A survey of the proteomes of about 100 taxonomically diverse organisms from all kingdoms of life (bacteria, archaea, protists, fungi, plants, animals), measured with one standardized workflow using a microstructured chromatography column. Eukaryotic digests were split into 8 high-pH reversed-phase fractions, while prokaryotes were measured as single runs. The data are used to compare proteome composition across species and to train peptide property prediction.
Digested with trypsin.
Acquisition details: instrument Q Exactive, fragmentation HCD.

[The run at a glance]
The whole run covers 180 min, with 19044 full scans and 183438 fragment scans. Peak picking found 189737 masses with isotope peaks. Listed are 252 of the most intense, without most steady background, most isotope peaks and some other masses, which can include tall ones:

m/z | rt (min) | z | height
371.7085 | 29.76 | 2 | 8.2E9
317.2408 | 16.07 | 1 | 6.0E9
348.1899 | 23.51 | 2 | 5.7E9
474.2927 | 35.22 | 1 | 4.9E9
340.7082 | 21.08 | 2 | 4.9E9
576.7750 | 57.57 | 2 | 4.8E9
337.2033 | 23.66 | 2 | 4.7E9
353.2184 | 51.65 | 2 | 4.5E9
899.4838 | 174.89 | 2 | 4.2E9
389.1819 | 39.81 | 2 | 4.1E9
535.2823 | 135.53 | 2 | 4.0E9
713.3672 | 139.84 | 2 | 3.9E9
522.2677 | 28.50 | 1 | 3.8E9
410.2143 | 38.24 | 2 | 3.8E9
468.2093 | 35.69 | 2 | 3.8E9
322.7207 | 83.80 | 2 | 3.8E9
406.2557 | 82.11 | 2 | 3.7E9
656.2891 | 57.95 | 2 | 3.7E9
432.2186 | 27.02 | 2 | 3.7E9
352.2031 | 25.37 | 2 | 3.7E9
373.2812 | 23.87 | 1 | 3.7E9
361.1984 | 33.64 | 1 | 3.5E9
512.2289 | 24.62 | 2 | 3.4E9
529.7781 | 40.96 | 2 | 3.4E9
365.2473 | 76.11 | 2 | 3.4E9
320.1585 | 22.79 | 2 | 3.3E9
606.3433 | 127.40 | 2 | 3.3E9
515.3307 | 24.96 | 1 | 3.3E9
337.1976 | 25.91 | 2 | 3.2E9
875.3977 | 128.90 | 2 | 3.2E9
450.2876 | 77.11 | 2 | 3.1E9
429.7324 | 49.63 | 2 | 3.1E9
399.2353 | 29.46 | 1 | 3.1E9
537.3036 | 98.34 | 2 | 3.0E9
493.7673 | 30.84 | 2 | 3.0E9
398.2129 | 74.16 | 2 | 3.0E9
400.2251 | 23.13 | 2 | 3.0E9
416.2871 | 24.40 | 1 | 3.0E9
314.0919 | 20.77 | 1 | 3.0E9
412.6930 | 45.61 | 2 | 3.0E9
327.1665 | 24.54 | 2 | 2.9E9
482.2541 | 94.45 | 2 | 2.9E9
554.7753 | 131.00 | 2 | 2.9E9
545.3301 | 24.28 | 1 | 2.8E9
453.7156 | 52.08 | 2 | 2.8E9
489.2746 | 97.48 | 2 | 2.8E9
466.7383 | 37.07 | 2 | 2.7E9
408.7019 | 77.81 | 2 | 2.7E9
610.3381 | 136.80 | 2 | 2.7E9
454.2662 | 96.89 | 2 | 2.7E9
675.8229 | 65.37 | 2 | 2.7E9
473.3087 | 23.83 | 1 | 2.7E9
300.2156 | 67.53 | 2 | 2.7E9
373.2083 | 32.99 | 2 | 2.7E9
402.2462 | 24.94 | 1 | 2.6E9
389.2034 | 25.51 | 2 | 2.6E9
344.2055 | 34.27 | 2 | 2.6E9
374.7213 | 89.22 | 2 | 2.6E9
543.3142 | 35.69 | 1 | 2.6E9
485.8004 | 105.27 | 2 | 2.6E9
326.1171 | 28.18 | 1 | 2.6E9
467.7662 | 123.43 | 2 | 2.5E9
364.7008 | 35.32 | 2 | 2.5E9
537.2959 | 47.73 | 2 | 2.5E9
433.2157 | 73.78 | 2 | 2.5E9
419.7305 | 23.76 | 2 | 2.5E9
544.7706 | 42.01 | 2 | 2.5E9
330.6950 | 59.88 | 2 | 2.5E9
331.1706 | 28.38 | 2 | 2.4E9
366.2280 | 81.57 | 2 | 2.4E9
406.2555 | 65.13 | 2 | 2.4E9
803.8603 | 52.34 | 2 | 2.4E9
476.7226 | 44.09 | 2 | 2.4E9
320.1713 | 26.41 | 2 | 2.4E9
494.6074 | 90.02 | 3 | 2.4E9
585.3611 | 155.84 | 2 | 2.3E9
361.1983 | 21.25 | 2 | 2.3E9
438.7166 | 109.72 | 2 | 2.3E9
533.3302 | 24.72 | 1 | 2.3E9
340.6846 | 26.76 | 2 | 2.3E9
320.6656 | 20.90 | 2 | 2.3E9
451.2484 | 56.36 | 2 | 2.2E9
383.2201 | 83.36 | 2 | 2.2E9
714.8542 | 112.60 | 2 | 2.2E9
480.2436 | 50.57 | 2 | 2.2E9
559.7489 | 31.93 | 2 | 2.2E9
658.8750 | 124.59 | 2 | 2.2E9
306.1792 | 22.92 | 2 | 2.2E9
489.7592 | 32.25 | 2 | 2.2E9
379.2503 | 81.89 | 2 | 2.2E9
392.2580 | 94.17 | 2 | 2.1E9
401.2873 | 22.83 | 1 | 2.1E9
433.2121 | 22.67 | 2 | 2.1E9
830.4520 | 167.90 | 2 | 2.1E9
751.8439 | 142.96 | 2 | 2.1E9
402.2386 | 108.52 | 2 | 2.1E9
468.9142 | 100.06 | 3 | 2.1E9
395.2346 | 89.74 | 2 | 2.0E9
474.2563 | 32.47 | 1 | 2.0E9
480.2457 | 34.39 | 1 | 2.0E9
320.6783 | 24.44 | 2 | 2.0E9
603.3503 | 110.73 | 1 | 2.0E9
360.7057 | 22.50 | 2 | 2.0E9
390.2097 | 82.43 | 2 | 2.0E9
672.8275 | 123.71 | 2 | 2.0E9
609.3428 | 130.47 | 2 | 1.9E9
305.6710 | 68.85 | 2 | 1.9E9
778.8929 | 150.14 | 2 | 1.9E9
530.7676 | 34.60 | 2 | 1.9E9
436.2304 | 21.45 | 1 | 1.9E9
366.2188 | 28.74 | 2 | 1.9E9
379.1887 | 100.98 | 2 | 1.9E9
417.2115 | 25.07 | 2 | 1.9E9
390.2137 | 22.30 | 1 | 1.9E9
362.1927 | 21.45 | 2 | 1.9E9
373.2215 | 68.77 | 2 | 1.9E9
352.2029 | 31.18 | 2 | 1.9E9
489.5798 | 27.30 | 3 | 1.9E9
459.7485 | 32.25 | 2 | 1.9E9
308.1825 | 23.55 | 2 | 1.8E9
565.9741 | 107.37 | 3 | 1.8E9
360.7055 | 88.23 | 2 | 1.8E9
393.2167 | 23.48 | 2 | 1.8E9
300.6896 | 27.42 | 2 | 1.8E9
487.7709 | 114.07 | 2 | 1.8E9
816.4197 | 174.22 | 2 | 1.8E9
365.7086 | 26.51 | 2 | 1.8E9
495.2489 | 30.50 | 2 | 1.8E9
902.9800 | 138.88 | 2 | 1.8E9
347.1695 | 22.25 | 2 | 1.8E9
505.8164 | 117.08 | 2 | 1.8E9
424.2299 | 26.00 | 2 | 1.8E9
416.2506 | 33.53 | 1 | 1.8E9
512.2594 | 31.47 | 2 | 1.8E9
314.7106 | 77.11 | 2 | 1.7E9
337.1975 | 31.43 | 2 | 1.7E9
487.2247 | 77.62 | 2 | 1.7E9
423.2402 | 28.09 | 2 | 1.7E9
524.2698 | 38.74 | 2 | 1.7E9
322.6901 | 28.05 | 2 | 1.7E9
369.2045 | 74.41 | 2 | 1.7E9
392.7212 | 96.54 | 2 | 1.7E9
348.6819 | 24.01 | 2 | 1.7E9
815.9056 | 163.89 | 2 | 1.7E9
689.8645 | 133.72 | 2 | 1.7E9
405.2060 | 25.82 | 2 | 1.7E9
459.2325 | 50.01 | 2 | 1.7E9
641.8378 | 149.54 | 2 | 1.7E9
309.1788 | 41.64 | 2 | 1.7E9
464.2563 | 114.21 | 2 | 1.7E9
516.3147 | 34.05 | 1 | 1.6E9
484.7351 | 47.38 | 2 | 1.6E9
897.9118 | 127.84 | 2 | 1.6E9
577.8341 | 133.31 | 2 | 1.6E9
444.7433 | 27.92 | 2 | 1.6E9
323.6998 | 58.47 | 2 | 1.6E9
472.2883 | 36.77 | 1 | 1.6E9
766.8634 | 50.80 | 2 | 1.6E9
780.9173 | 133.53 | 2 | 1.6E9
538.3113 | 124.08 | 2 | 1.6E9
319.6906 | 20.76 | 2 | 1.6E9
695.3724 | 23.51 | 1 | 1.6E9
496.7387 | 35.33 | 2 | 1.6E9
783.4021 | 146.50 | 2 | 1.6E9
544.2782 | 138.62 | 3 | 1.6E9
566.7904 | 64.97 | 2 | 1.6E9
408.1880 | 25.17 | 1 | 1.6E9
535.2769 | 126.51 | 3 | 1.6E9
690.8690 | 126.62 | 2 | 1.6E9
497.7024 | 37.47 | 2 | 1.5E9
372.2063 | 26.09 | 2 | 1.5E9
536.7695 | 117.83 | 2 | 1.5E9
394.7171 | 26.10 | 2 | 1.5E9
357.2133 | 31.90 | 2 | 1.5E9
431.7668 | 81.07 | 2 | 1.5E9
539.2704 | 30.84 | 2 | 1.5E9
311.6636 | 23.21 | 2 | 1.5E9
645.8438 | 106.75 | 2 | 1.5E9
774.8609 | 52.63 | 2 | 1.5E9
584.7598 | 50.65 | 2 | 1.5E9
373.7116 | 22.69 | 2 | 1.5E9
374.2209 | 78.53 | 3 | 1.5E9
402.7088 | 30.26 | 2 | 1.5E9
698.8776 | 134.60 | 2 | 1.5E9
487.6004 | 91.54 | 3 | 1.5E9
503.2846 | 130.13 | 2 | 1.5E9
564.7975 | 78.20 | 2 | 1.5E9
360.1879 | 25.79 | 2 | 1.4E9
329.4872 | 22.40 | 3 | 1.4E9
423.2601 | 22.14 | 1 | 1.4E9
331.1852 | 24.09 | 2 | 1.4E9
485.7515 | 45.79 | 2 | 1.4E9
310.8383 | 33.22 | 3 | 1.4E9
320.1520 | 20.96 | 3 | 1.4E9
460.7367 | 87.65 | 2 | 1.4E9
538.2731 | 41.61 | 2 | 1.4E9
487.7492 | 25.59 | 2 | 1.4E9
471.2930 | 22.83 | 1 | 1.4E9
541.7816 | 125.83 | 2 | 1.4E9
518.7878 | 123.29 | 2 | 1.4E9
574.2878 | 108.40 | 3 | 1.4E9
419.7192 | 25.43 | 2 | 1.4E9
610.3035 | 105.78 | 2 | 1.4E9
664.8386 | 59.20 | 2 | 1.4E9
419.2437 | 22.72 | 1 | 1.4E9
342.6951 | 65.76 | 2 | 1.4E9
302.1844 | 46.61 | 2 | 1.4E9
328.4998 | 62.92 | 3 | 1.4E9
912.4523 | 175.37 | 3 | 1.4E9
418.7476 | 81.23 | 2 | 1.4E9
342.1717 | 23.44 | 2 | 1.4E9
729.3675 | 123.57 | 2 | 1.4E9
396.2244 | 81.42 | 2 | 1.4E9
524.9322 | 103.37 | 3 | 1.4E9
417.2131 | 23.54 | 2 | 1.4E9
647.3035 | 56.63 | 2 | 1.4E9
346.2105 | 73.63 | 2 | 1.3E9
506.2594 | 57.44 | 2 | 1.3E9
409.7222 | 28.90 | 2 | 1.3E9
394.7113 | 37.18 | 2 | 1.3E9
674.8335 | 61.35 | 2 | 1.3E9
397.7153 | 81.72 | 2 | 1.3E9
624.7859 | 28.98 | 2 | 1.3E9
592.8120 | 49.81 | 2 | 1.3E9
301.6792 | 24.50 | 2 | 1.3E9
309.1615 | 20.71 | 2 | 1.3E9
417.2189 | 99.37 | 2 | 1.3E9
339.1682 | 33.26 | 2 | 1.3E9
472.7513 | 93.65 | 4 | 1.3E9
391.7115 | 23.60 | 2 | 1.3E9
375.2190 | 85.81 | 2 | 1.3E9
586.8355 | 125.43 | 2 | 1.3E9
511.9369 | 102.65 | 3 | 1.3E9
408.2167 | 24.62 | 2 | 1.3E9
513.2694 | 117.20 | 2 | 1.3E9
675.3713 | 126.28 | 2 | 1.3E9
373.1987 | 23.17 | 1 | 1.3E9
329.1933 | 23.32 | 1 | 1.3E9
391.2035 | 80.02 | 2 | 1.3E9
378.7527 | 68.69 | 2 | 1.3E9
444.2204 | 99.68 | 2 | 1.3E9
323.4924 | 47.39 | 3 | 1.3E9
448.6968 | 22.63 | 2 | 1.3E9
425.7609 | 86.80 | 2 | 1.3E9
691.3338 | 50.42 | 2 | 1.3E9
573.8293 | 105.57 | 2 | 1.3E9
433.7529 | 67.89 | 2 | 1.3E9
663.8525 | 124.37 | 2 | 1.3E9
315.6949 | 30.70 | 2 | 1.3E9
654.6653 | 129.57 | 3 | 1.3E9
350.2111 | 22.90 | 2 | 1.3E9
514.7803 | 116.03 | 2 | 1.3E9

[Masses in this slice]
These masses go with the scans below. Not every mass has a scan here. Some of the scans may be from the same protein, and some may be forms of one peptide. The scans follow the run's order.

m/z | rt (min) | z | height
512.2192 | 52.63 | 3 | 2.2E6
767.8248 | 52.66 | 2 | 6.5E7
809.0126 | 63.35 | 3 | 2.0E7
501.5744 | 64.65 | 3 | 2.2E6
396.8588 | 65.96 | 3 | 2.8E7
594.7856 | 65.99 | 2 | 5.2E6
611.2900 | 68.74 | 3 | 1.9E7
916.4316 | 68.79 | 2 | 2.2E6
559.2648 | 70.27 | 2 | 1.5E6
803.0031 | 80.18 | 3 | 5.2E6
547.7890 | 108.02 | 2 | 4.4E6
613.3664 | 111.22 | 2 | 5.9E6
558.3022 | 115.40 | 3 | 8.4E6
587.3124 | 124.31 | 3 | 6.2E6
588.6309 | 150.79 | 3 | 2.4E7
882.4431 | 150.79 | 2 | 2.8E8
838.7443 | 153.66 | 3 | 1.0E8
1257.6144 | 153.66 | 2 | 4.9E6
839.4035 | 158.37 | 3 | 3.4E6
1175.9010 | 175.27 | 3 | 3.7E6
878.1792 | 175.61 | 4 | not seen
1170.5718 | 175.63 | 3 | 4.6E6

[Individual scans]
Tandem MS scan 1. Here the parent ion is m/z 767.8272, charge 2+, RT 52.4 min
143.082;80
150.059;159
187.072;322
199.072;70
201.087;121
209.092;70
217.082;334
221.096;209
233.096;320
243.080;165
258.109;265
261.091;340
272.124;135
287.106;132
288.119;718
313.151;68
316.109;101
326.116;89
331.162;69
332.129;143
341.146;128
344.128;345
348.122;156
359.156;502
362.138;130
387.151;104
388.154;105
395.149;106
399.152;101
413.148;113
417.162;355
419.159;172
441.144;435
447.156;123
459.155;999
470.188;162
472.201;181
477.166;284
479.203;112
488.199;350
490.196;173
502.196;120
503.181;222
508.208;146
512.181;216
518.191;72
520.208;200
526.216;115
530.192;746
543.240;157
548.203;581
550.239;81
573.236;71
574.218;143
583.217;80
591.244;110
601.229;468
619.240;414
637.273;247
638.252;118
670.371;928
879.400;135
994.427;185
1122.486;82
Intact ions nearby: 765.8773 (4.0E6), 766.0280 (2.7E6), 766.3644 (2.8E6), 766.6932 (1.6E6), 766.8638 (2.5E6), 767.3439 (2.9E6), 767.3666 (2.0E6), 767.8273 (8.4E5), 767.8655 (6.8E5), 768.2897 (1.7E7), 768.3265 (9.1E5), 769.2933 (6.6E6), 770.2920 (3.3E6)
What it could be:
1) EPGEQDLESAGC[Carbamidomethyl]SR (probable, 90%)
From: LRR binding FLII interacting protein 1 (LRRFIP1, A0A8V0YDF0)
Peak identities:
  209.092 b2-18
  479.203 y4
  550.239 y5
  637.273 y6
  879.400 y8
  994.427 y9
  1122.486 y10

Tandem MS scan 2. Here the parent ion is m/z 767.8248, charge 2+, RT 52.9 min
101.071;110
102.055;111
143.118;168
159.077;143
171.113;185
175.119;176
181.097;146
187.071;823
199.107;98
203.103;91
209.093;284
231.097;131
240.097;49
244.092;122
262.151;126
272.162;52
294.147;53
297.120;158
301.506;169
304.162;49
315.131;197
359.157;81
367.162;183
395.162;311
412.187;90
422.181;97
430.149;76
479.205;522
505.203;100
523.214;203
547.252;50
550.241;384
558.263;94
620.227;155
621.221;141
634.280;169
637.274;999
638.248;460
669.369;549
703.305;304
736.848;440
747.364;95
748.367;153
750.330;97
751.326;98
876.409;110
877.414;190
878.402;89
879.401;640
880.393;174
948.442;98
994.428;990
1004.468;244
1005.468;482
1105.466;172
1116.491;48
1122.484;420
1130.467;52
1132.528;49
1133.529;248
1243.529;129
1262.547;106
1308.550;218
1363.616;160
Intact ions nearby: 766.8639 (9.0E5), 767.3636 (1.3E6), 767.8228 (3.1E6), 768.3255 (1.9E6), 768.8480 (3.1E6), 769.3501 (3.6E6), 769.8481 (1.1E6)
Same precursor as scan 1. Shared peaks include scan 1's y4, y5, y6, y8, y9 and y10.
What it could be:
1) EPGEQDLESAGC[Carbamidomethyl]SR (confident, 99%)
From: LRR binding FLII interacting protein 1 (LRRFIP1, A0A8V0YDF0)
Peak identities:
  101.071 imm(Q)
  102.055 a1
  159.077 internal SA
  175.119 y1
  187.071 internal GE
  199.107 a2
  209.093 b2-18
  244.092 internal QD
  262.151 y2
  297.120 internal GEQ-18
  315.131 internal GEQ
  422.181 y3
  479.205 y4
  523.214 b5-18
  550.241 y5
  637.274 y6
  638.248 b6-18
  703.305 y13^2
  751.326 b7-18
  879.401 y8
  994.428 y9
  1105.466 y10-17
  1122.484 y10
  1308.550 y12
Another precursor seems to contribute: AVTEQGAELSNEER, charge 2, m/z 766.86; its peaks: b2 171.113, b3 272.162, y2 304.162, y4 547.252, y5 634.280, y6 747.364, y7 876.409, y9 1004.468, y10 1132.528

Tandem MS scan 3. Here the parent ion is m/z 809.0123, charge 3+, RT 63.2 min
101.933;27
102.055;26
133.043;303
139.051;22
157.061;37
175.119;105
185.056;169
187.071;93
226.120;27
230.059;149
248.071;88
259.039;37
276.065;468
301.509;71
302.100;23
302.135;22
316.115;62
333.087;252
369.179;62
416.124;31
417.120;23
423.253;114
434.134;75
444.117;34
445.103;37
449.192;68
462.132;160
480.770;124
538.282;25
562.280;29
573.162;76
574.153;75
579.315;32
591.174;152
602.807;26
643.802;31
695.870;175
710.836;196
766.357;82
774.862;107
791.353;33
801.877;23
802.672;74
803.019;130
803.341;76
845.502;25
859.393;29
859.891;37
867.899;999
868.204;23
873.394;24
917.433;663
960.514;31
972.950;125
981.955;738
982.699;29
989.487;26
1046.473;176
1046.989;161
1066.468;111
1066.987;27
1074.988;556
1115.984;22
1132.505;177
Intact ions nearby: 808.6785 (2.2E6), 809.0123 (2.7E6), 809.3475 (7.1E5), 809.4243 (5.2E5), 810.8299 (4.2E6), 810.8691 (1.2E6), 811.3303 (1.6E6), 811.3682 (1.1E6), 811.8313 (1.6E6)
What it could be:
1) C[Carbamidomethyl]DGEEVDAQSEEDDRTNSVIR via the M+1 peak (confident, 99%)
From: LRR binding FLII interacting protein 1 (LRRFIP1, A0A8V0YDF0)
Peak identities:
  102.055 imm(E)
  133.043 a1
  175.119 y1
  187.071 internal GE
  248.071 a2
  276.065 b2
  302.100 internal DGE
  316.115 internal GEE
  333.087 b3
  423.253 y7^2
  434.134 a4
  444.117 b4-18
  462.132 b4
  480.770 y8^2
  538.282 y9^2
  573.162 b5-18
  591.174 b5
  602.807 y10^2
  710.836 y12^2
  766.357 y13-17^2
  774.862 y13^2
  801.877 y14-17^2
  802.672 p-18^3
  803.019 p-17^3
  845.502 y7
  859.393 y15-17^2
  859.891 y15-17^2+i
  867.899 y15^2
  917.433 y16^2
  960.514 y8
  972.950 y17-18^2
  981.955 y17^2
  1046.473 y18^2
  1066.468 y19-17^2
  1074.988 y19^2
  1132.505 y20^2

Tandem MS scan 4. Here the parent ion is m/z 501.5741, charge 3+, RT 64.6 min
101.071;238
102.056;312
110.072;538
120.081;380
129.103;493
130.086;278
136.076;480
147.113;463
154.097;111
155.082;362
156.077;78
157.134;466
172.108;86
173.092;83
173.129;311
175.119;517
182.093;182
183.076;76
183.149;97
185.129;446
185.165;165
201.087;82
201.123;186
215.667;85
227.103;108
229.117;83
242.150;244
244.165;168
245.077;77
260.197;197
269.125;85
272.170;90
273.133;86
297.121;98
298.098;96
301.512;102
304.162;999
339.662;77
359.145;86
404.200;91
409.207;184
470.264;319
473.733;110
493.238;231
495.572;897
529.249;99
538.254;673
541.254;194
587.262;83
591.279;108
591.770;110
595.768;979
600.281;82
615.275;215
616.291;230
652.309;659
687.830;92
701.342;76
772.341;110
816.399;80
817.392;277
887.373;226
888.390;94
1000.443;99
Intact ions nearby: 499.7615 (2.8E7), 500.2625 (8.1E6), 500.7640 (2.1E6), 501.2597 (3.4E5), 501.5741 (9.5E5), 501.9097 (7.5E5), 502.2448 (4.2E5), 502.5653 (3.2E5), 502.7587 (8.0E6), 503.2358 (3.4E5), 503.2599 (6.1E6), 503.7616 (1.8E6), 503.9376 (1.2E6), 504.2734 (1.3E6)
What it could be:
1) QALDEELERDER (confident, 99%)
From: Pyruvate dehydrogenase E1 component subunit beta (PDHB, A0A1D5P1U2)
Peak identities:
  101.071 a1
  102.056 imm(E)
  157.134 internal AL-28
  172.108 a2
  175.119 y1
  182.093 b2-18
  183.076 b2-17
  185.129 internal AL
  201.123 internal LD-28
  229.117 internal LD
  245.077 internal DE
  304.162 y2
  473.733 y7^2
  495.572 p-18^3
  529.249 y8-18^2
  538.254 y8^2
  591.279 b10-18^2
  591.770 b10-17^2
  595.768 y9^2
  600.281 b10^2
  652.309 y10^2
  687.830 y11^2

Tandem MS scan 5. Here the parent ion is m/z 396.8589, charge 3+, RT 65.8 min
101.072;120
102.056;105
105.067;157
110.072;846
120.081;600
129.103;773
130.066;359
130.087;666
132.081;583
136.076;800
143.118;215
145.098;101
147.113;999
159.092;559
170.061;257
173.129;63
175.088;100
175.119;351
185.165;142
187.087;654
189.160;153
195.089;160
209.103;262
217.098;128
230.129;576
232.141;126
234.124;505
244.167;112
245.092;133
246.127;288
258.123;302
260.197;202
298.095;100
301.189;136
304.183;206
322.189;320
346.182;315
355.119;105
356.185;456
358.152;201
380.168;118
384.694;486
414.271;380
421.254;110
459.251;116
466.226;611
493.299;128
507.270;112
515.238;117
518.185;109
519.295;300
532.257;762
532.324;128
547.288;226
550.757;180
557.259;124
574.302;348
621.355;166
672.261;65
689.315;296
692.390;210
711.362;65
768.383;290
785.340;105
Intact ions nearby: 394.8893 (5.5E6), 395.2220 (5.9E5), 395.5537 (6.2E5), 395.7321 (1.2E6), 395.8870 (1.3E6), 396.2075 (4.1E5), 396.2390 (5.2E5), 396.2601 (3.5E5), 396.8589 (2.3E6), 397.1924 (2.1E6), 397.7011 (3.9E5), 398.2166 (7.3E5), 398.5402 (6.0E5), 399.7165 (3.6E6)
What it could be:
1) AWYGHC[Carbamidomethyl]PGLK (confident, 99%)
From: Pyruvate dehydrogenase E1 component subunit beta (PDHB, A0A1D5P1U2)
Peak identities:
  110.072 imm(H)
  129.103 y1-18
  130.087 y1-17
  136.076 imm(Y)
  147.113 y1
  159.092 imm(W)
  195.089 internal GH
  230.129 a2
  258.123 b2
  260.197 y2
  298.095 internal HC[Carbamidomethyl]
  355.119 internal GHC[Carbamidomethyl]
  356.185 y6^2
  358.152 internal YGH
  384.694 y7^2
  414.271 y4
  466.226 y8^2
  518.185 internal YGHC[Carbamidomethyl]
  550.757 y9-17^2
  574.302 y5
  711.362 y6
  768.383 y7

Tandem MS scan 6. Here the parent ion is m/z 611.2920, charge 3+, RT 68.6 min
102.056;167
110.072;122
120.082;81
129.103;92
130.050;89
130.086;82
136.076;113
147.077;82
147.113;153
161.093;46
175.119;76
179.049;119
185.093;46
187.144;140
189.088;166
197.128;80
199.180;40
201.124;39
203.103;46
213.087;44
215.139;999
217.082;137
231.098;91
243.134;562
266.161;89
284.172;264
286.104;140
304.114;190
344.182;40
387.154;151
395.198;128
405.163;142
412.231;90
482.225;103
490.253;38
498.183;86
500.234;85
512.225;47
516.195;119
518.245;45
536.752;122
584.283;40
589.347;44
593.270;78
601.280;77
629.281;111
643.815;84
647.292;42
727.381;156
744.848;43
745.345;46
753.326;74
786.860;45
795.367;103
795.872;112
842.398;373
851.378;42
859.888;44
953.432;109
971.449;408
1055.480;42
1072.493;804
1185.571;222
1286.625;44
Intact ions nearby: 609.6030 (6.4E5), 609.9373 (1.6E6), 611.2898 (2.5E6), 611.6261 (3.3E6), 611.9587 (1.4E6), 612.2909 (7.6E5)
What it could be:
1) IETSDTLTEDDSLQHK (confident, 99%)
From: LRR binding FLII interacting protein 1 (LRRFIP1, A0A8V0YDF0)
Peak identities:
  102.056 imm(E)
  110.072 imm(H)
  129.103 y1-18
  130.086 y1-17
  147.113 y1
  161.093 internal TS-28
  189.088 internal TS
  201.124 internal SL
  203.103 internal ET-28
  213.087 internal ET-18
  215.139 a2
  217.082 internal DT
  231.098 internal ET
  243.134 b2
  266.161 y2-18
  284.172 y2
  286.104 internal TSD-18
  304.114 internal TSD
  344.182 b3
  405.163 internal TSDT
  412.231 y3
  536.752 y9^2
  584.283 y10-18^2
  629.281 b6-18
  643.815 y11^2
  647.292 b6
  727.381 y6
  744.848 y13^2
  745.345 y13^2+i
  786.860 y14-17^2
  795.367 y14^2
  795.872 y14^2+i
  842.398 y7
  851.378 y15-17^2
  859.888 y15^2
  953.432 y8-18
  971.449 y8
  1055.480 y9-17
  1072.493 y9
  1185.571 y10
  1286.625 y11

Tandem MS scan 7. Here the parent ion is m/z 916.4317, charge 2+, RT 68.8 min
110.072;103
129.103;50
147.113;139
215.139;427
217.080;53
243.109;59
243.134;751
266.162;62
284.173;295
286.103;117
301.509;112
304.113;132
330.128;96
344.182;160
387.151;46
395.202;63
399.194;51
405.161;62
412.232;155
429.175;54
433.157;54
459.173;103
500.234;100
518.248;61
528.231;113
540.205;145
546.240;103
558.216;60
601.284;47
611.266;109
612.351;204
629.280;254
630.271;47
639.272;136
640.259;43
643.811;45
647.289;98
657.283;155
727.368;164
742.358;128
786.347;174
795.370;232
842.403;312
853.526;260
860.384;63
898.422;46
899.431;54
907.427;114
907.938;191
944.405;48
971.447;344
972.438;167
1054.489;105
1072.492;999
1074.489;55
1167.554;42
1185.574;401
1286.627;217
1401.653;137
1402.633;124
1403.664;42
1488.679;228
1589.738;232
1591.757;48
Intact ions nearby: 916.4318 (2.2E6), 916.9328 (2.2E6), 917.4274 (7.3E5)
The same neutral mass as scan 6, at another charge and at about the same time. The peaks in common include scan 6's y6, y7, y8, y9, y10, y11, y11^2 and y14^2.
What it could be:
1) IETSDTLTEDDSLQHK (confident, 99%)
From: LRR binding FLII interacting protein 1 (LRRFIP1, A0A8V0YDF0)
Peak identities:
  110.072 imm(H)
  129.103 y1-18
  147.113 y1
  215.139 a2
  217.080 internal DT
  243.134 b2
  266.162 y2-18
  284.173 y2
  286.103 internal TSD-18
  304.113 internal TSD
  344.182 b3
  395.202 y3-17
  405.161 internal TSDT
  412.232 y3
  433.157 internal ETSD
  518.248 a5
  528.231 b5-18
  546.240 b5
  612.351 y5
  629.280 b6-18
  643.811 y11^2
  647.289 b6
  727.368 y6
  742.358 b7-18
  795.370 y14^2
  842.403 y7
  907.427 p-18^2
  971.447 y8
  1054.489 y9-18
  1072.492 y9
  1167.554 y10-18
  1185.574 y10
  1286.627 y11
  1401.653 y12
  1402.633 b13-18
  1488.679 y13
  1589.738 y14

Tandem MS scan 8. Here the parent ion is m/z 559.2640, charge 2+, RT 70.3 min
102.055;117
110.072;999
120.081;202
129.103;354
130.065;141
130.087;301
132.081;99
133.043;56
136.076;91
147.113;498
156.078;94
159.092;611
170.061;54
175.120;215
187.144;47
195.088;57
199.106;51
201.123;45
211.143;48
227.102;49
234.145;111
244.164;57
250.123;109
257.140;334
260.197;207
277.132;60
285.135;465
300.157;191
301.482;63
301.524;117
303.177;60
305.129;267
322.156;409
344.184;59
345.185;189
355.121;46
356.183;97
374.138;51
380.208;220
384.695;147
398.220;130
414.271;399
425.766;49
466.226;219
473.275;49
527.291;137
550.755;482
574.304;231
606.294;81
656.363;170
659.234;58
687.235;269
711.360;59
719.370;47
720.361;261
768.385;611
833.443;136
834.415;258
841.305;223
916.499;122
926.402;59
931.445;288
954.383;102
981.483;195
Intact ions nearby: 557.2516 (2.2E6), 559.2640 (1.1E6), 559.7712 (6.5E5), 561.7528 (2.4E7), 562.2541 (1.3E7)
Against scan 5, the neutral mass is about 71.04 Da lighter. The peaks in common include scan 5's y2, y4, y5, y6, y6^2, y7, y7^2 and y8^2.
What it could be:
1) WYGHC[Carbamidomethyl]PGLK (confident, 99%)
From: Pyruvate dehydrogenase E1 component subunit beta (PDHB, A0A1D5P1U2)
Peak identities:
  110.072 imm(H)
  129.103 y1-18
  130.087 y1-17
  133.043 imm(C(cam))
  136.076 imm(Y)
  147.113 y1
  159.092 imm(W)
  195.088 internal GH
  260.197 y2
  322.156 a2
  355.121 internal GHC[Carbamidomethyl]
  356.183 y6^2
  384.695 y7^2
  414.271 y4
  466.226 y8^2
  550.755 p-17^2
  574.304 y5
  711.360 y6
  768.385 y7
  931.445 y8

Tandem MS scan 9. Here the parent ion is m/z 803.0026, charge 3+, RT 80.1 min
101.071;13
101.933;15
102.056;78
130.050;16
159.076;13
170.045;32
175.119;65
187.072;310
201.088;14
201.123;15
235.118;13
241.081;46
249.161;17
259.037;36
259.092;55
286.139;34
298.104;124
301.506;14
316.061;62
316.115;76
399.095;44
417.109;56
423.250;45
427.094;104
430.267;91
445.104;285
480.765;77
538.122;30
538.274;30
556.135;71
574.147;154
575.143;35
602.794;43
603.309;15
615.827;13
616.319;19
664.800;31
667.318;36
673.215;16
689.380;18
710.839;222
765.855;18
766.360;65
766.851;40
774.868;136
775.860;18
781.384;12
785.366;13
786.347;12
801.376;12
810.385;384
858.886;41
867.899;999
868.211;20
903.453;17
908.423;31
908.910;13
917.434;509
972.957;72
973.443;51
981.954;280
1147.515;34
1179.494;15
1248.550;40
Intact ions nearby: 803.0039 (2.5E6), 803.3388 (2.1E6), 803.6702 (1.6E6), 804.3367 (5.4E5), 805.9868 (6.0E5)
What it could be:
1) C[Pyro-carbamidomethyl]DGEEVDAQSEEDDRTNSVIR (likely, 75%)
2) other (unlikely, 25%)
From: LRR binding FLII interacting protein 1 (LRRFIP1, A0A8V0YDF0), if the peptide is right
Peak identities:
  101.071 imm(Q)
  102.056 imm(E)
  159.076 internal GE-28
  175.119 y1
  187.072 internal GE
  241.081 internal EE-18
  259.037 b2
  259.092 internal EE
  286.139 internal VDA
  298.104 internal GEE-18
  316.061 b3
  316.115 internal GEE
  417.109 a4
  423.250 y7^2
  427.094 b4-18
  445.104 b4
  480.765 y8^2
  538.274 y9^2
  556.135 b5-18
  574.147 b5
  667.318 y11^2
  673.215 b6
  710.839 y12^2
  765.855 y13-18^2
  766.360 y13-17^2
  774.868 y13^2
  801.376 y14-18^2
  810.385 y14^2
  858.886 y15-18^2
  867.899 y15^2
  908.423 y16-18^2
  917.434 y16^2
  972.957 y17-18^2
  973.443 y17-17^2
  981.954 y17^2

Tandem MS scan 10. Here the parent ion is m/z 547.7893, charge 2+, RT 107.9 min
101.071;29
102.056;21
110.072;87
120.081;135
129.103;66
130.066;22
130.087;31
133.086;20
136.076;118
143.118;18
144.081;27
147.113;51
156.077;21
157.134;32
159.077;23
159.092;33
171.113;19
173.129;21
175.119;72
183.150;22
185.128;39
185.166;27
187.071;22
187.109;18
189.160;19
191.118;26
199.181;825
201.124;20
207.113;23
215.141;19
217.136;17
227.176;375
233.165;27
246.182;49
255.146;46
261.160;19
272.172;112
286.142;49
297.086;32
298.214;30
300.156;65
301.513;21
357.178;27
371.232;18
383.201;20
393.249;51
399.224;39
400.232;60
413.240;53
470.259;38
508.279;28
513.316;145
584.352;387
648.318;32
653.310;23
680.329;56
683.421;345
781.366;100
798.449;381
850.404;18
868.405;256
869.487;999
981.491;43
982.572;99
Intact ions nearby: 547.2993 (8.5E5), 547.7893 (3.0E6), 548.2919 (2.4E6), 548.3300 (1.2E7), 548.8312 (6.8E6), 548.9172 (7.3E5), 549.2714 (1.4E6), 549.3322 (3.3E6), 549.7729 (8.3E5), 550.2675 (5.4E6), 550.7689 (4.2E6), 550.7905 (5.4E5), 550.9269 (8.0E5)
What it could be: unassigned

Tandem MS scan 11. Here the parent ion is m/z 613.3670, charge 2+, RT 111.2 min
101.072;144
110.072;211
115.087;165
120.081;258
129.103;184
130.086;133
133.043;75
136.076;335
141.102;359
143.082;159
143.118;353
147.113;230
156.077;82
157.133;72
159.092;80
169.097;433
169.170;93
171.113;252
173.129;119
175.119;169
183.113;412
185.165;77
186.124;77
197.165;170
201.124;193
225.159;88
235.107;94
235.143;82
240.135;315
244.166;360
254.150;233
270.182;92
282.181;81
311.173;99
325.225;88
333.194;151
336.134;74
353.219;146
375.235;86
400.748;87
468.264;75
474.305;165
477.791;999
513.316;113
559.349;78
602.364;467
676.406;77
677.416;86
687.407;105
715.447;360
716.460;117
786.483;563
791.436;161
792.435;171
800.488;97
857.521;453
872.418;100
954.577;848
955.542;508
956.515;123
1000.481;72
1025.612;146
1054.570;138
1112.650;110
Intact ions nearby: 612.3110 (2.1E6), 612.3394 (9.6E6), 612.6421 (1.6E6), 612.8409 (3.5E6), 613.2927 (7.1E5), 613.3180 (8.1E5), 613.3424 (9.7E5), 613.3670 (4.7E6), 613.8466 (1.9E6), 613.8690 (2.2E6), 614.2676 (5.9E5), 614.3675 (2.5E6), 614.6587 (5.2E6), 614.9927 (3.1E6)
What it could be:
1) LSAPAAIQVTVR (confident, 99%)
From: Pyruvate dehydrogenase E1 component subunit beta (PDHB, A0A1D5P1U2)
Peak identities:
  101.072 imm(Q)
  115.087 internal AA-28
  141.102 internal AP-28
  143.082 internal AA
  169.097 internal AP
  173.129 a2
  175.119 y1
  183.113 b2-18
  201.124 b2
  240.135 internal APA
  244.166 a3
  254.150 b3-18
  311.173 internal APAA
  353.219 internal PAAI
  375.235 y3
  474.305 y4
  477.791 y9^2
  513.316 y10^2
  602.364 y5
  715.447 y6
  786.483 y7
  857.521 y8
  954.577 y9
  1025.612 y10
  1112.650 y11

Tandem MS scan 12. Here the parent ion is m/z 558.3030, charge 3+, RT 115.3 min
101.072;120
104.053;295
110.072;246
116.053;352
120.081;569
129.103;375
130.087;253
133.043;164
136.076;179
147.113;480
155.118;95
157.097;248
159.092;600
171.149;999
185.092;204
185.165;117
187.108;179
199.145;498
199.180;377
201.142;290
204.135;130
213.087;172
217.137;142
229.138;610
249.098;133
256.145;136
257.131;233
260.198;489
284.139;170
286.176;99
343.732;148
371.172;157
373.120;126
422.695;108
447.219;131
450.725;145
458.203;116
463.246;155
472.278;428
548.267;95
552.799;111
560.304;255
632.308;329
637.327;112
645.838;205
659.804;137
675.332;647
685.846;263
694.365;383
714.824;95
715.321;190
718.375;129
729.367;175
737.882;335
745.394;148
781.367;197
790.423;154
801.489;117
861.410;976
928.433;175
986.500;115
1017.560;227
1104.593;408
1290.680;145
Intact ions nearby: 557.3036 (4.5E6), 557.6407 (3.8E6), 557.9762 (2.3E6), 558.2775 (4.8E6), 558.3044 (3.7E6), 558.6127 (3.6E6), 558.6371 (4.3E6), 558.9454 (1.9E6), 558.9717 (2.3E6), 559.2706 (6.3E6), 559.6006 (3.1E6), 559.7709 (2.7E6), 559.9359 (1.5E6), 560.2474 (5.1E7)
What it could be:
1) VVSPWSSEDAK[Carbamidomethyl]GLLK (possible, 55%)
2) VVSPWSSEDAK[Carbamidomethyl]GLIK (unlikely, 20%)
3) other (unlikely, 25%)
Leucine and isoleucine cannot be told apart here.
From: Pyruvate dehydrogenase E1 component subunit beta (PDHB, A0A1D5P1U2), if the peptide is right
Peak identities for the leading candidate:
  129.103 y1-18
  130.087 y1-17
  147.113 y1
  159.092 imm(W)
  171.149 a2
  199.145 b2
  260.198 y2
  286.176 b3
  343.732 y6^2
  371.172 internal SPW
  458.203 internal SPWS
  463.246 y12^3
  552.799 y10^2
  637.327 y11-17^2
  645.838 y11^2
  685.846 y12-17^2
  694.365 y12^2
  729.367 y13-17^2
  737.882 y13^2
  801.489 y7
  1017.560 y9
  1104.593 y10
  1290.680 y11

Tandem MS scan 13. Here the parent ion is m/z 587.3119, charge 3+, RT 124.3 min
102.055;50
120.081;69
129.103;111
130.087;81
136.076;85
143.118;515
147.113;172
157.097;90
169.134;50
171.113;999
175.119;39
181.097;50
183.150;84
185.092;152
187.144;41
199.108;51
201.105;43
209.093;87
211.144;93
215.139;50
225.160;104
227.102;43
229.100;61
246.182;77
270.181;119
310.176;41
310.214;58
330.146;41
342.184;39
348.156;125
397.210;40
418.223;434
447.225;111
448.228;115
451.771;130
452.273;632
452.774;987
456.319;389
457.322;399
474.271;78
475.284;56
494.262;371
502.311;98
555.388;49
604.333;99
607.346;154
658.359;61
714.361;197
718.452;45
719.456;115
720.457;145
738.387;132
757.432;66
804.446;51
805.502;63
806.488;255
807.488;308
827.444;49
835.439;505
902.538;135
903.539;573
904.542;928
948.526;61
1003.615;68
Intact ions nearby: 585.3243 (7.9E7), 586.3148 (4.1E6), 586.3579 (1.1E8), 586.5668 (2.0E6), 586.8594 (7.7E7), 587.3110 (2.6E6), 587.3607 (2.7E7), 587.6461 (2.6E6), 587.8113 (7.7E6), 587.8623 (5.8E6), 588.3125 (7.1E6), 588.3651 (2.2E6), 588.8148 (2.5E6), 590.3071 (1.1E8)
What it could be:
1) TIRPMDIETVEASVAK (probable, 90%)
From: Pyruvate dehydrogenase E1 component subunit beta (PDHB, A0A1D5P1U2)
Peak identities:
  102.055 imm(E)
  129.103 y1-18
  130.087 y1-17
  147.113 y1
  187.144 a2
  215.139 b2
  475.284 y5
  604.333 y6
  714.361 b6
  804.446 y8
  827.444 b7
Another precursor seems to contribute: EPLPMLPSYK, charge 2, m/z 587.81; its peaks: b2 227.102, y2 310.176, y3 397.210, y4 494.262, y5 607.346, y6 738.387, y7 835.439, y8 948.526

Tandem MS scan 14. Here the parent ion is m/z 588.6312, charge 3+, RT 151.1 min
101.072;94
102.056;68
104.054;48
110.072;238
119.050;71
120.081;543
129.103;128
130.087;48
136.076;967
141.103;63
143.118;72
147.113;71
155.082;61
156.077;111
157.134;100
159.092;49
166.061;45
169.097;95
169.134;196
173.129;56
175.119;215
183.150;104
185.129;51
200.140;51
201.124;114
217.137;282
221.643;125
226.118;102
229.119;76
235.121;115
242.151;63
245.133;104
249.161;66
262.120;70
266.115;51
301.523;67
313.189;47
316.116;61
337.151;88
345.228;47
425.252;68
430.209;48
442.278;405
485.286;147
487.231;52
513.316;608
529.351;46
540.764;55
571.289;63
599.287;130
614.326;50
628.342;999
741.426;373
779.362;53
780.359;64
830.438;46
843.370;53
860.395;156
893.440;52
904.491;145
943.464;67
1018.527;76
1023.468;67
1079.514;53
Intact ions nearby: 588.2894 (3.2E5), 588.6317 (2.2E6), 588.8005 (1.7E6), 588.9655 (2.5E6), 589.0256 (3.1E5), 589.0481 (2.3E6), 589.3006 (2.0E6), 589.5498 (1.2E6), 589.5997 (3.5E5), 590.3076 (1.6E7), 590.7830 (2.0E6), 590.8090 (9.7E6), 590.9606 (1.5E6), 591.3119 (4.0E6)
What it could be:
1) IMEGPAFNYLDAPAVR (confident, 99%)
From: Pyruvate dehydrogenase E1 component subunit beta (PDHB, A0A1D5P1U2)
Peak identities:
  102.056 imm(E)
  104.054 imm(M)
  120.081 imm(F)
  136.076 imm(Y)
  141.103 internal PA-28
  155.082 internal GP
  169.097 internal PA
  175.119 y1
  201.124 internal LD-28
  217.137 a2
  221.643 y4^2
  226.118 internal GPA
  229.119 internal LD
  245.133 b2
  262.120 internal FN
  345.228 y3
  425.252 y4-17
  430.209 internal PAFN
  442.278 y4
  513.316 y5
  571.289 a6
  599.287 b6
  628.342 y6
  741.426 y7
  843.370 b8-17
  860.395 b8
  904.491 y8
  1018.527 y9
  1023.468 b9

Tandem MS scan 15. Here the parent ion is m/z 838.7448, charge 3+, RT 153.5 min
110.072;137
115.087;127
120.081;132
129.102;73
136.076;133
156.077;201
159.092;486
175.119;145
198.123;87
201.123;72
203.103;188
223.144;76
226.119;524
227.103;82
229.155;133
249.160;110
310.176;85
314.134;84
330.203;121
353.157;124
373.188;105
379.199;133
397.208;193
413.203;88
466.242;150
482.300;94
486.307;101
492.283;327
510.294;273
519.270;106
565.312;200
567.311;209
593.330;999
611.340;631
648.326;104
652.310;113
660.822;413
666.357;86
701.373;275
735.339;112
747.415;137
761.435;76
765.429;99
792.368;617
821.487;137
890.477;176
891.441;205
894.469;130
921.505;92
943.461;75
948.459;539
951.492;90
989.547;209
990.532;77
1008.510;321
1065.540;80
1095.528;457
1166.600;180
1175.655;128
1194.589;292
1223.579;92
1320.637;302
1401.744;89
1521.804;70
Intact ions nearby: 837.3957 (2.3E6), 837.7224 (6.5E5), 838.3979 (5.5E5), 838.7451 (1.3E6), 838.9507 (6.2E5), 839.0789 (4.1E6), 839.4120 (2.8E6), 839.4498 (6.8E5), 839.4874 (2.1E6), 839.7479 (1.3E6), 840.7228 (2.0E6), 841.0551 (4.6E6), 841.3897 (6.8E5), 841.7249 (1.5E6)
What it could be:
1) TNHLVTVEGGWPQFGVGSEIC[Carbamidomethyl]AR (confident, 99%)
From: Pyruvate dehydrogenase E1 component subunit beta (PDHB, A0A1D5P1U2)
Peak identities:
  110.072 imm(H)
  120.081 imm(F)
  159.092 imm(W)
  175.119 y1
  198.123 internal PQ-28
  201.123 internal VT
  226.119 internal PQ
  353.157 b3
  373.188 internal PQF
  466.242 b4
  519.270 y4
  565.312 b5
  652.310 y12-17^2
  660.822 y12^2
  666.357 b6
  735.339 y6
  747.415 b7-18
  765.429 b7
  792.368 y7
  891.441 y8
  894.469 b8
  948.459 y9
  951.492 b9
  1008.510 b10
  1095.528 y10
  1166.600 a11
  1194.589 b11
  1223.579 y11
  1320.637 y12

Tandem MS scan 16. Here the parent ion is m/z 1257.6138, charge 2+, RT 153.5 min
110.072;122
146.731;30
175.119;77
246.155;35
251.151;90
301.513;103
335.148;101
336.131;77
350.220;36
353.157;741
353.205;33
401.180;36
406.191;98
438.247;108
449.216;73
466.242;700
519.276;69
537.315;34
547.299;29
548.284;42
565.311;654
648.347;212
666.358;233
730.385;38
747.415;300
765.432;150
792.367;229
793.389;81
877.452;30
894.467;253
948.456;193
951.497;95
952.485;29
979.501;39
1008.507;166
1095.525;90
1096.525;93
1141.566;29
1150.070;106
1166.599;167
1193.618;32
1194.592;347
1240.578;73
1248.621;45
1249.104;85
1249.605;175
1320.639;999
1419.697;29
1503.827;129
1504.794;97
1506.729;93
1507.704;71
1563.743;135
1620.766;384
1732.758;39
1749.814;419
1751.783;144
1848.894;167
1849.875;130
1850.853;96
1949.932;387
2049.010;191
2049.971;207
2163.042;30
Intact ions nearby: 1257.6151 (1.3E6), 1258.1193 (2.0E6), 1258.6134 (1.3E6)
Same neutral mass as scan 15, at another charge and at about the same time. Shared peaks include scan 15's b10, b11, y1, y4, y7, y9, y10 and y12.
What it could be:
1) TNHLVTVEGGWPQFGVGSEIC[Carbamidomethyl]AR (confident, 99%)
From: Pyruvate dehydrogenase E1 component subunit beta (PDHB, A0A1D5P1U2)
Peak identities:
  110.072 imm(H)
  175.119 y1
  246.155 y2
  251.151 internal HL
  335.148 b3-18
  336.131 b3-17
  350.220 internal HLV
  353.157 b3
  406.191 y3
  438.247 a4
  449.216 b4-17
  466.242 b4
  519.276 y4
  537.315 a5
  547.299 b5-18
  548.284 b5-17
  565.311 b5
  648.347 b6-18
  666.358 b6
  747.415 b7-18
  765.432 b7
  792.367 y7
  877.452 b8-17
  894.467 b8
  948.456 y9
  951.497 b9
  1008.507 b10
  1095.525 y10
  1096.525 y10+i
  1141.566 y21-17^2
  1150.070 y21^2
  1166.599 a11
  1194.592 b11
  1248.621 p-18^2
  1249.104 p-17^2
  1249.605 p-17^2+i
  1320.639 y12
  1419.697 b13
  1506.729 y13
  1563.743 y14
  1620.766 y15
  1732.758 y16-17
  1749.814 y16
  1848.894 y17
  1849.875 b18-17
  1949.932 y18
  2049.010 y19

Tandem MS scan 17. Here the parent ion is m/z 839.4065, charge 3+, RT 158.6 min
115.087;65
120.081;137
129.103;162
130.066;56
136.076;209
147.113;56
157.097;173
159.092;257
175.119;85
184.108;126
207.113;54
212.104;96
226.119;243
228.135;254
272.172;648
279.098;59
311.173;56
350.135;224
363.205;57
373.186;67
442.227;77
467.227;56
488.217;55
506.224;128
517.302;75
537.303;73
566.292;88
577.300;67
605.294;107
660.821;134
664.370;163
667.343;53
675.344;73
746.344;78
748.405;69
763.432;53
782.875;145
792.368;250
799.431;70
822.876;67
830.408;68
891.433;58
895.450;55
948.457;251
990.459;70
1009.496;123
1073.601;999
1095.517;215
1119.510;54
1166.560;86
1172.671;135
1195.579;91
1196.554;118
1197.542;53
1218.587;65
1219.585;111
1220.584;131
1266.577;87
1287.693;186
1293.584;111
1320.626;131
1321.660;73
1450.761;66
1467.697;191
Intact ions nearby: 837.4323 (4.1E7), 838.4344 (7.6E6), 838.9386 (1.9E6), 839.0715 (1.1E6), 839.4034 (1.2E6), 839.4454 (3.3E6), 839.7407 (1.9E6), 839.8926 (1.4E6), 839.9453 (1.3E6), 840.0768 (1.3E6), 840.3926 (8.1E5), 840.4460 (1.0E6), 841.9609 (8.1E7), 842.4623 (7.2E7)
What it could be:
1) TN[Deamidated]HLVTVEGGWPQFGVGSEIC[Carbamidomethyl]AR via the M+1 peak (probable, 90%)
From: Pyruvate dehydrogenase E1 component subunit beta (PDHB, A0A1D5P1U2)
Peak identities:
  120.081 imm(F)
  159.092 imm(W)
  175.119 y1
  373.186 internal PQF
  467.227 b4
  566.292 b5
  660.821 y12^2
  667.343 b6
  748.405 b7-18
  792.368 y7
  891.433 y8
  895.450 b8
  948.457 y9
  990.459 b19-17^2
  1009.496 b10
  1095.517 y10
  1195.579 b11
  1320.626 y12

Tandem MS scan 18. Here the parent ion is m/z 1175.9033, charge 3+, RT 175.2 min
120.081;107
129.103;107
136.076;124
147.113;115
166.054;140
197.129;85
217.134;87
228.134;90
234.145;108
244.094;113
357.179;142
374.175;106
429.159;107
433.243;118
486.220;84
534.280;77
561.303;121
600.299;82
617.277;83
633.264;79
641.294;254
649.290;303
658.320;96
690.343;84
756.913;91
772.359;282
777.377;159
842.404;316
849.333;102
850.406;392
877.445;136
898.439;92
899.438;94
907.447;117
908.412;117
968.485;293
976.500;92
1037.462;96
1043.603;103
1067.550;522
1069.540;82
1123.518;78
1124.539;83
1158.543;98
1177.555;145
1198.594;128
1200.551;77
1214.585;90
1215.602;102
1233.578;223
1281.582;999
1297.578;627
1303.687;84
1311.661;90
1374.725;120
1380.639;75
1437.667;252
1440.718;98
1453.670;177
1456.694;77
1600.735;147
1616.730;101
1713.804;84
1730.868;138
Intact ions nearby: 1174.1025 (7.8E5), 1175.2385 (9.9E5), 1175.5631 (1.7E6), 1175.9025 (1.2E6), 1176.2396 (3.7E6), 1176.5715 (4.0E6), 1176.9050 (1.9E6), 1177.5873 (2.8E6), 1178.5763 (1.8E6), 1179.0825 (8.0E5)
What it could be:
1) ASIRDDNPVVM[Oxidation]LENELLYGVPFEMSEQAQSK (probable, 95%)
From: Pyruvate dehydrogenase E1 component subunit beta (PDHB, A0A1D5P1U2)
Peak identities:
  120.081 imm(F)
  129.103 y1-18
  136.076 imm(Y)
  147.113 y1
  197.129 internal PV
  234.145 y2
  244.094 internal EN
  357.179 internal LEN
  374.175 internal PFE
  433.243 y4
  486.220 internal LENE
  534.280 b10^2
  561.303 y5
  641.294 y11^2
  658.320 b6
  690.343 y6
  772.359 b7
  777.377 y7
  850.406 b15^2
  898.439 b16-17^2
  908.412 y8
  968.485 b9
  1037.462 y9
  1067.550 b10
  1214.585 b11
  1281.582 y11
  1380.639 y12
  1437.667 y13
  1456.694 b13
  1600.735 y14
  1713.804 y15

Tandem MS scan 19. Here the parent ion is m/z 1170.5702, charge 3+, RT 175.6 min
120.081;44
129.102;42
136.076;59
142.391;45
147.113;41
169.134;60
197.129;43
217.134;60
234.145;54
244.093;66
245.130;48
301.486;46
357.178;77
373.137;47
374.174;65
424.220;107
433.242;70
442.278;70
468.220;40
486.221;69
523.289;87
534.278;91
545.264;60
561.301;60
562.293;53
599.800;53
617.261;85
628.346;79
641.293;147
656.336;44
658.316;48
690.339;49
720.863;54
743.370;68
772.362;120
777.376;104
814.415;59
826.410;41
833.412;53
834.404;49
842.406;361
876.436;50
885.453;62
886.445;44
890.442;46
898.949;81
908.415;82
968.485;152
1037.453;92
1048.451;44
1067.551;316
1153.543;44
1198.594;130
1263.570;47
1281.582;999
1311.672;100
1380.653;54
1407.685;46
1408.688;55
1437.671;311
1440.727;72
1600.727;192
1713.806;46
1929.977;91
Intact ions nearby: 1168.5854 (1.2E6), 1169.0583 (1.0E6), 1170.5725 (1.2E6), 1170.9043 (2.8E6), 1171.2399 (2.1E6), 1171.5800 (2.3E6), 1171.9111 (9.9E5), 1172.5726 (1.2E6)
Against scan 18, this peptide measures about 16.00 Da lighter. The peaks in common include scan 18's y8, y9, y11, y11^2, y12, y13, y14 and y15. Moved by the same mass, divided by the ion's charge: that scan's b11 to 1198.594, b13 to 1440.727, b15^2 to 842.406.
What it could be:
1) ASIRDDNPVVMLENELLYGVPFEMSEQAQSK (confident, 99%)
From: Pyruvate dehydrogenase E1 component subunit beta (PDHB, A0A1D5P1U2)
Peak identities:
  120.081 imm(F)
  129.102 y1-18
  136.076 imm(Y)
  147.113 y1
  169.134 internal PV-28
  197.129 internal PV
  217.134 internal PF-28
  234.145 y2
  244.093 internal EN
  245.130 internal PF
  357.178 internal LEN
  373.137 internal ENE
  374.174 internal MLE
  433.242 y4
  486.221 internal LENE
  534.278 b10^2
  561.301 y5
  599.800 b11^2
  641.293 y11^2
  656.336 b12^2
  658.316 b6
  690.339 y6
  720.863 b13^2
  772.362 b7
  777.376 y7
  842.406 b15^2
  890.442 b16-17^2
  898.949 b16^2
  908.415 y8
  968.485 b9
  1037.453 y9
  1067.551 b10
  1198.594 b11
  1263.570 y11-18
  1281.582 y11
  1311.672 b12
  1380.653 y12
  1437.671 y13
  1440.727 b13
  1600.727 y14
  1713.806 y15

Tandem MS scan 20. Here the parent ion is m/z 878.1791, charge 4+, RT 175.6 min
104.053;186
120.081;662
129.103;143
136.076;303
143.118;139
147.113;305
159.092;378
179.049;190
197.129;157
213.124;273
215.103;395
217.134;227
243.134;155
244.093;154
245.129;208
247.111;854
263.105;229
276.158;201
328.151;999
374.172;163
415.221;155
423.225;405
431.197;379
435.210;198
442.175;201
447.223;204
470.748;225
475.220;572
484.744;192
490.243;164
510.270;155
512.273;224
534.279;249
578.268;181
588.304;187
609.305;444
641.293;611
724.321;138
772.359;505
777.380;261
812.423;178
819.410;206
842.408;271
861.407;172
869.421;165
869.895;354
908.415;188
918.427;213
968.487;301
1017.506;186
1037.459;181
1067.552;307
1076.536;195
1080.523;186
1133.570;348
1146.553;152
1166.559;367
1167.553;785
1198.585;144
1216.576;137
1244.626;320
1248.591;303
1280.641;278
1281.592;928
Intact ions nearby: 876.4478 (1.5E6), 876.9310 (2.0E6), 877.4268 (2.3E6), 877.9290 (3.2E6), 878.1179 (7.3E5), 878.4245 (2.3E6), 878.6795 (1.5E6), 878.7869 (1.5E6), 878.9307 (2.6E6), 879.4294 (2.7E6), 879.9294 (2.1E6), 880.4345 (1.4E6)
The same neutral mass as scan 19, at another charge and at about the same time. Shared peaks include scan 19's b11, b15^2, y1, y7, y8, y9, y11 and y11^2.
What it could be:
1) ASIRDDNPVVMLENELLYGVPFEMSEQAQSK (probable, 90%)
From: Pyruvate dehydrogenase E1 component subunit beta (PDHB, A0A1D5P1U2)
Peak identities:
  104.053 imm(M)
  120.081 imm(F)
  129.103 y1-18
  136.076 imm(Y)
  147.113 y1
  374.172 internal MLE
  435.210 b8^2
  484.744 b9^2
  534.279 b10^2
  641.293 y11^2
  772.359 b7
  777.380 y7
  842.408 b15^2
  869.421 b8
  908.415 y8
  968.487 b9
  1037.459 y9
  1067.552 b10
  1198.585 b11
  1281.592 y11

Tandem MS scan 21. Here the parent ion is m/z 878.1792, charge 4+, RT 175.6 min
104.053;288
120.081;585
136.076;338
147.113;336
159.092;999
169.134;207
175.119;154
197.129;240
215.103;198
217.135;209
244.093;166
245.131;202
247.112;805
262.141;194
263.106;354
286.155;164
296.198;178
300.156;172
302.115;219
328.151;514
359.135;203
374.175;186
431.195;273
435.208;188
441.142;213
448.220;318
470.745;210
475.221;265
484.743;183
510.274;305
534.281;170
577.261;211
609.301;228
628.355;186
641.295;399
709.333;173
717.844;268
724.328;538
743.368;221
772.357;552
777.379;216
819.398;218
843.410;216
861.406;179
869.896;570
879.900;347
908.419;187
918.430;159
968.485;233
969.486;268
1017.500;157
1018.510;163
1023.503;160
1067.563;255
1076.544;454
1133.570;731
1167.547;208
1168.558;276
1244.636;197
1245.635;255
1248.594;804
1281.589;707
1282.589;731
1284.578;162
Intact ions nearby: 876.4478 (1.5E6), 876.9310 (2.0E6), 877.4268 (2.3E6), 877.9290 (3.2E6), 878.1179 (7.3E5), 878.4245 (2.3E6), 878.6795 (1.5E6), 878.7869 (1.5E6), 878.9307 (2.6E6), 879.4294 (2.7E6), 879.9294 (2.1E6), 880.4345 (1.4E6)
The same precursor as scan 20 and at about the same time. The peaks in common include scan 20's b9^2, b10, b10^2, y1, y7, y8, y11 and y11^2.
What it could be:
1) ASIRDDNPVVMLENELLYGVPFEMSEQAQSK (probable, 90%)
From: Pyruvate dehydrogenase E1 component subunit beta (PDHB, A0A1D5P1U2)
Peak identities:
  104.053 imm(M)
  120.081 imm(F)
  136.076 imm(Y)
  147.113 y1
  296.198 internal PVV
  374.175 internal MLE
  435.208 b8^2
  484.743 b9^2
  534.281 b10^2
  641.295 y11^2
  772.357 b7
  777.379 y7
  908.419 y8
  968.485 b9
  969.486 y17-18^2
  1067.563 b10
  1281.589 y11
  1282.589 y11+i

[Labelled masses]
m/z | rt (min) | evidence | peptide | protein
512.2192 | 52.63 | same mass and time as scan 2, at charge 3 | EPGEQDLESAGC[Carbamidomethyl]SR | LRRFIP1
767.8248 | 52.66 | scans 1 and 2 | EPGEQDLESAGC[Carbamidomethyl]SR | LRRFIP1
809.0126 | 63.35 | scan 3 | C[Carbamidomethyl]DGEEVDAQSEEDDRTNSVIR via the M+1 peak | LRRFIP1
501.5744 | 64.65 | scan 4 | QALDEELERDER | PDHB
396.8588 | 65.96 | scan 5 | AWYGHC[Carbamidomethyl]PGLK | PDHB
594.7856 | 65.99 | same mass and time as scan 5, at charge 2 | AWYGHC[Carbamidomethyl]PGLK | PDHB
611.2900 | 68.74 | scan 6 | IETSDTLTEDDSLQHK | LRRFIP1
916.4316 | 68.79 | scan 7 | IETSDTLTEDDSLQHK | LRRFIP1
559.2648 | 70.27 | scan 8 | WYGHC[Carbamidomethyl]PGLK | PDHB
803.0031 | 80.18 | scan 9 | C[Pyro-carbamidomethyl]DGEEVDAQSEEDDRTNSVIR (uncertain) | LRRFIP1, if the peptide is right
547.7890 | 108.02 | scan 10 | no label | -
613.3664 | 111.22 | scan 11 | LSAPAAIQVTVR | PDHB
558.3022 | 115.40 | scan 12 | VVSPWSSEDAK[Carbamidomethyl]GLLK (uncertain) | PDHB, if the peptide is right
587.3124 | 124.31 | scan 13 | TIRPMDIETVEASVAK | PDHB
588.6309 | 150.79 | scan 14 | IMEGPAFNYLDAPAVR | PDHB
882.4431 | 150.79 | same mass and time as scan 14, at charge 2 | IMEGPAFNYLDAPAVR | PDHB
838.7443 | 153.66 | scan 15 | TNHLVTVEGGWPQFGVGSEIC[Carbamidomethyl]AR | PDHB
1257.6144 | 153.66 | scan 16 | TNHLVTVEGGWPQFGVGSEIC[Carbamidomethyl]AR | PDHB
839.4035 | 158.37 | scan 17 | TN[Deamidated]HLVTVEGGWPQFGVGSEIC[Carbamidomethyl]AR via the M+1 peak | PDHB
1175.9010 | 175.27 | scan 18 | ASIRDDNPVVM[Oxidation]LENELLYGVPFEMSEQAQSK | PDHB
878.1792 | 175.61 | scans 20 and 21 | ASIRDDNPVVMLENELLYGVPFEMSEQAQSK | PDHB
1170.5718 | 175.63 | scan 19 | ASIRDDNPVVMLENELLYGVPFEMSEQAQSK | PDHB

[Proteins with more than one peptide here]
- Scans 1, 2, 3, 6 and 7: 3 peptides of LRR binding FLII interacting protein 1 (LRRFIP1, A0A8V0YDF0). These scans cover residues 989-1009, 1024-1039 and 1081-1094 of its 1118 residues. Scan 9 may belong here too.
- Scans 4, 5, 8, 11, 13, 14, 15, 16, 17, 18, 19, 20 and 21: 8 peptides of Pyruvate dehydrogenase E1 component subunit beta (PDHB, A0A1D5P1U2). These scans cover residues 25-36, 41-52, 164-173, 189-219 and 270-324 of its 359 residues. Scan 12 may belong here too.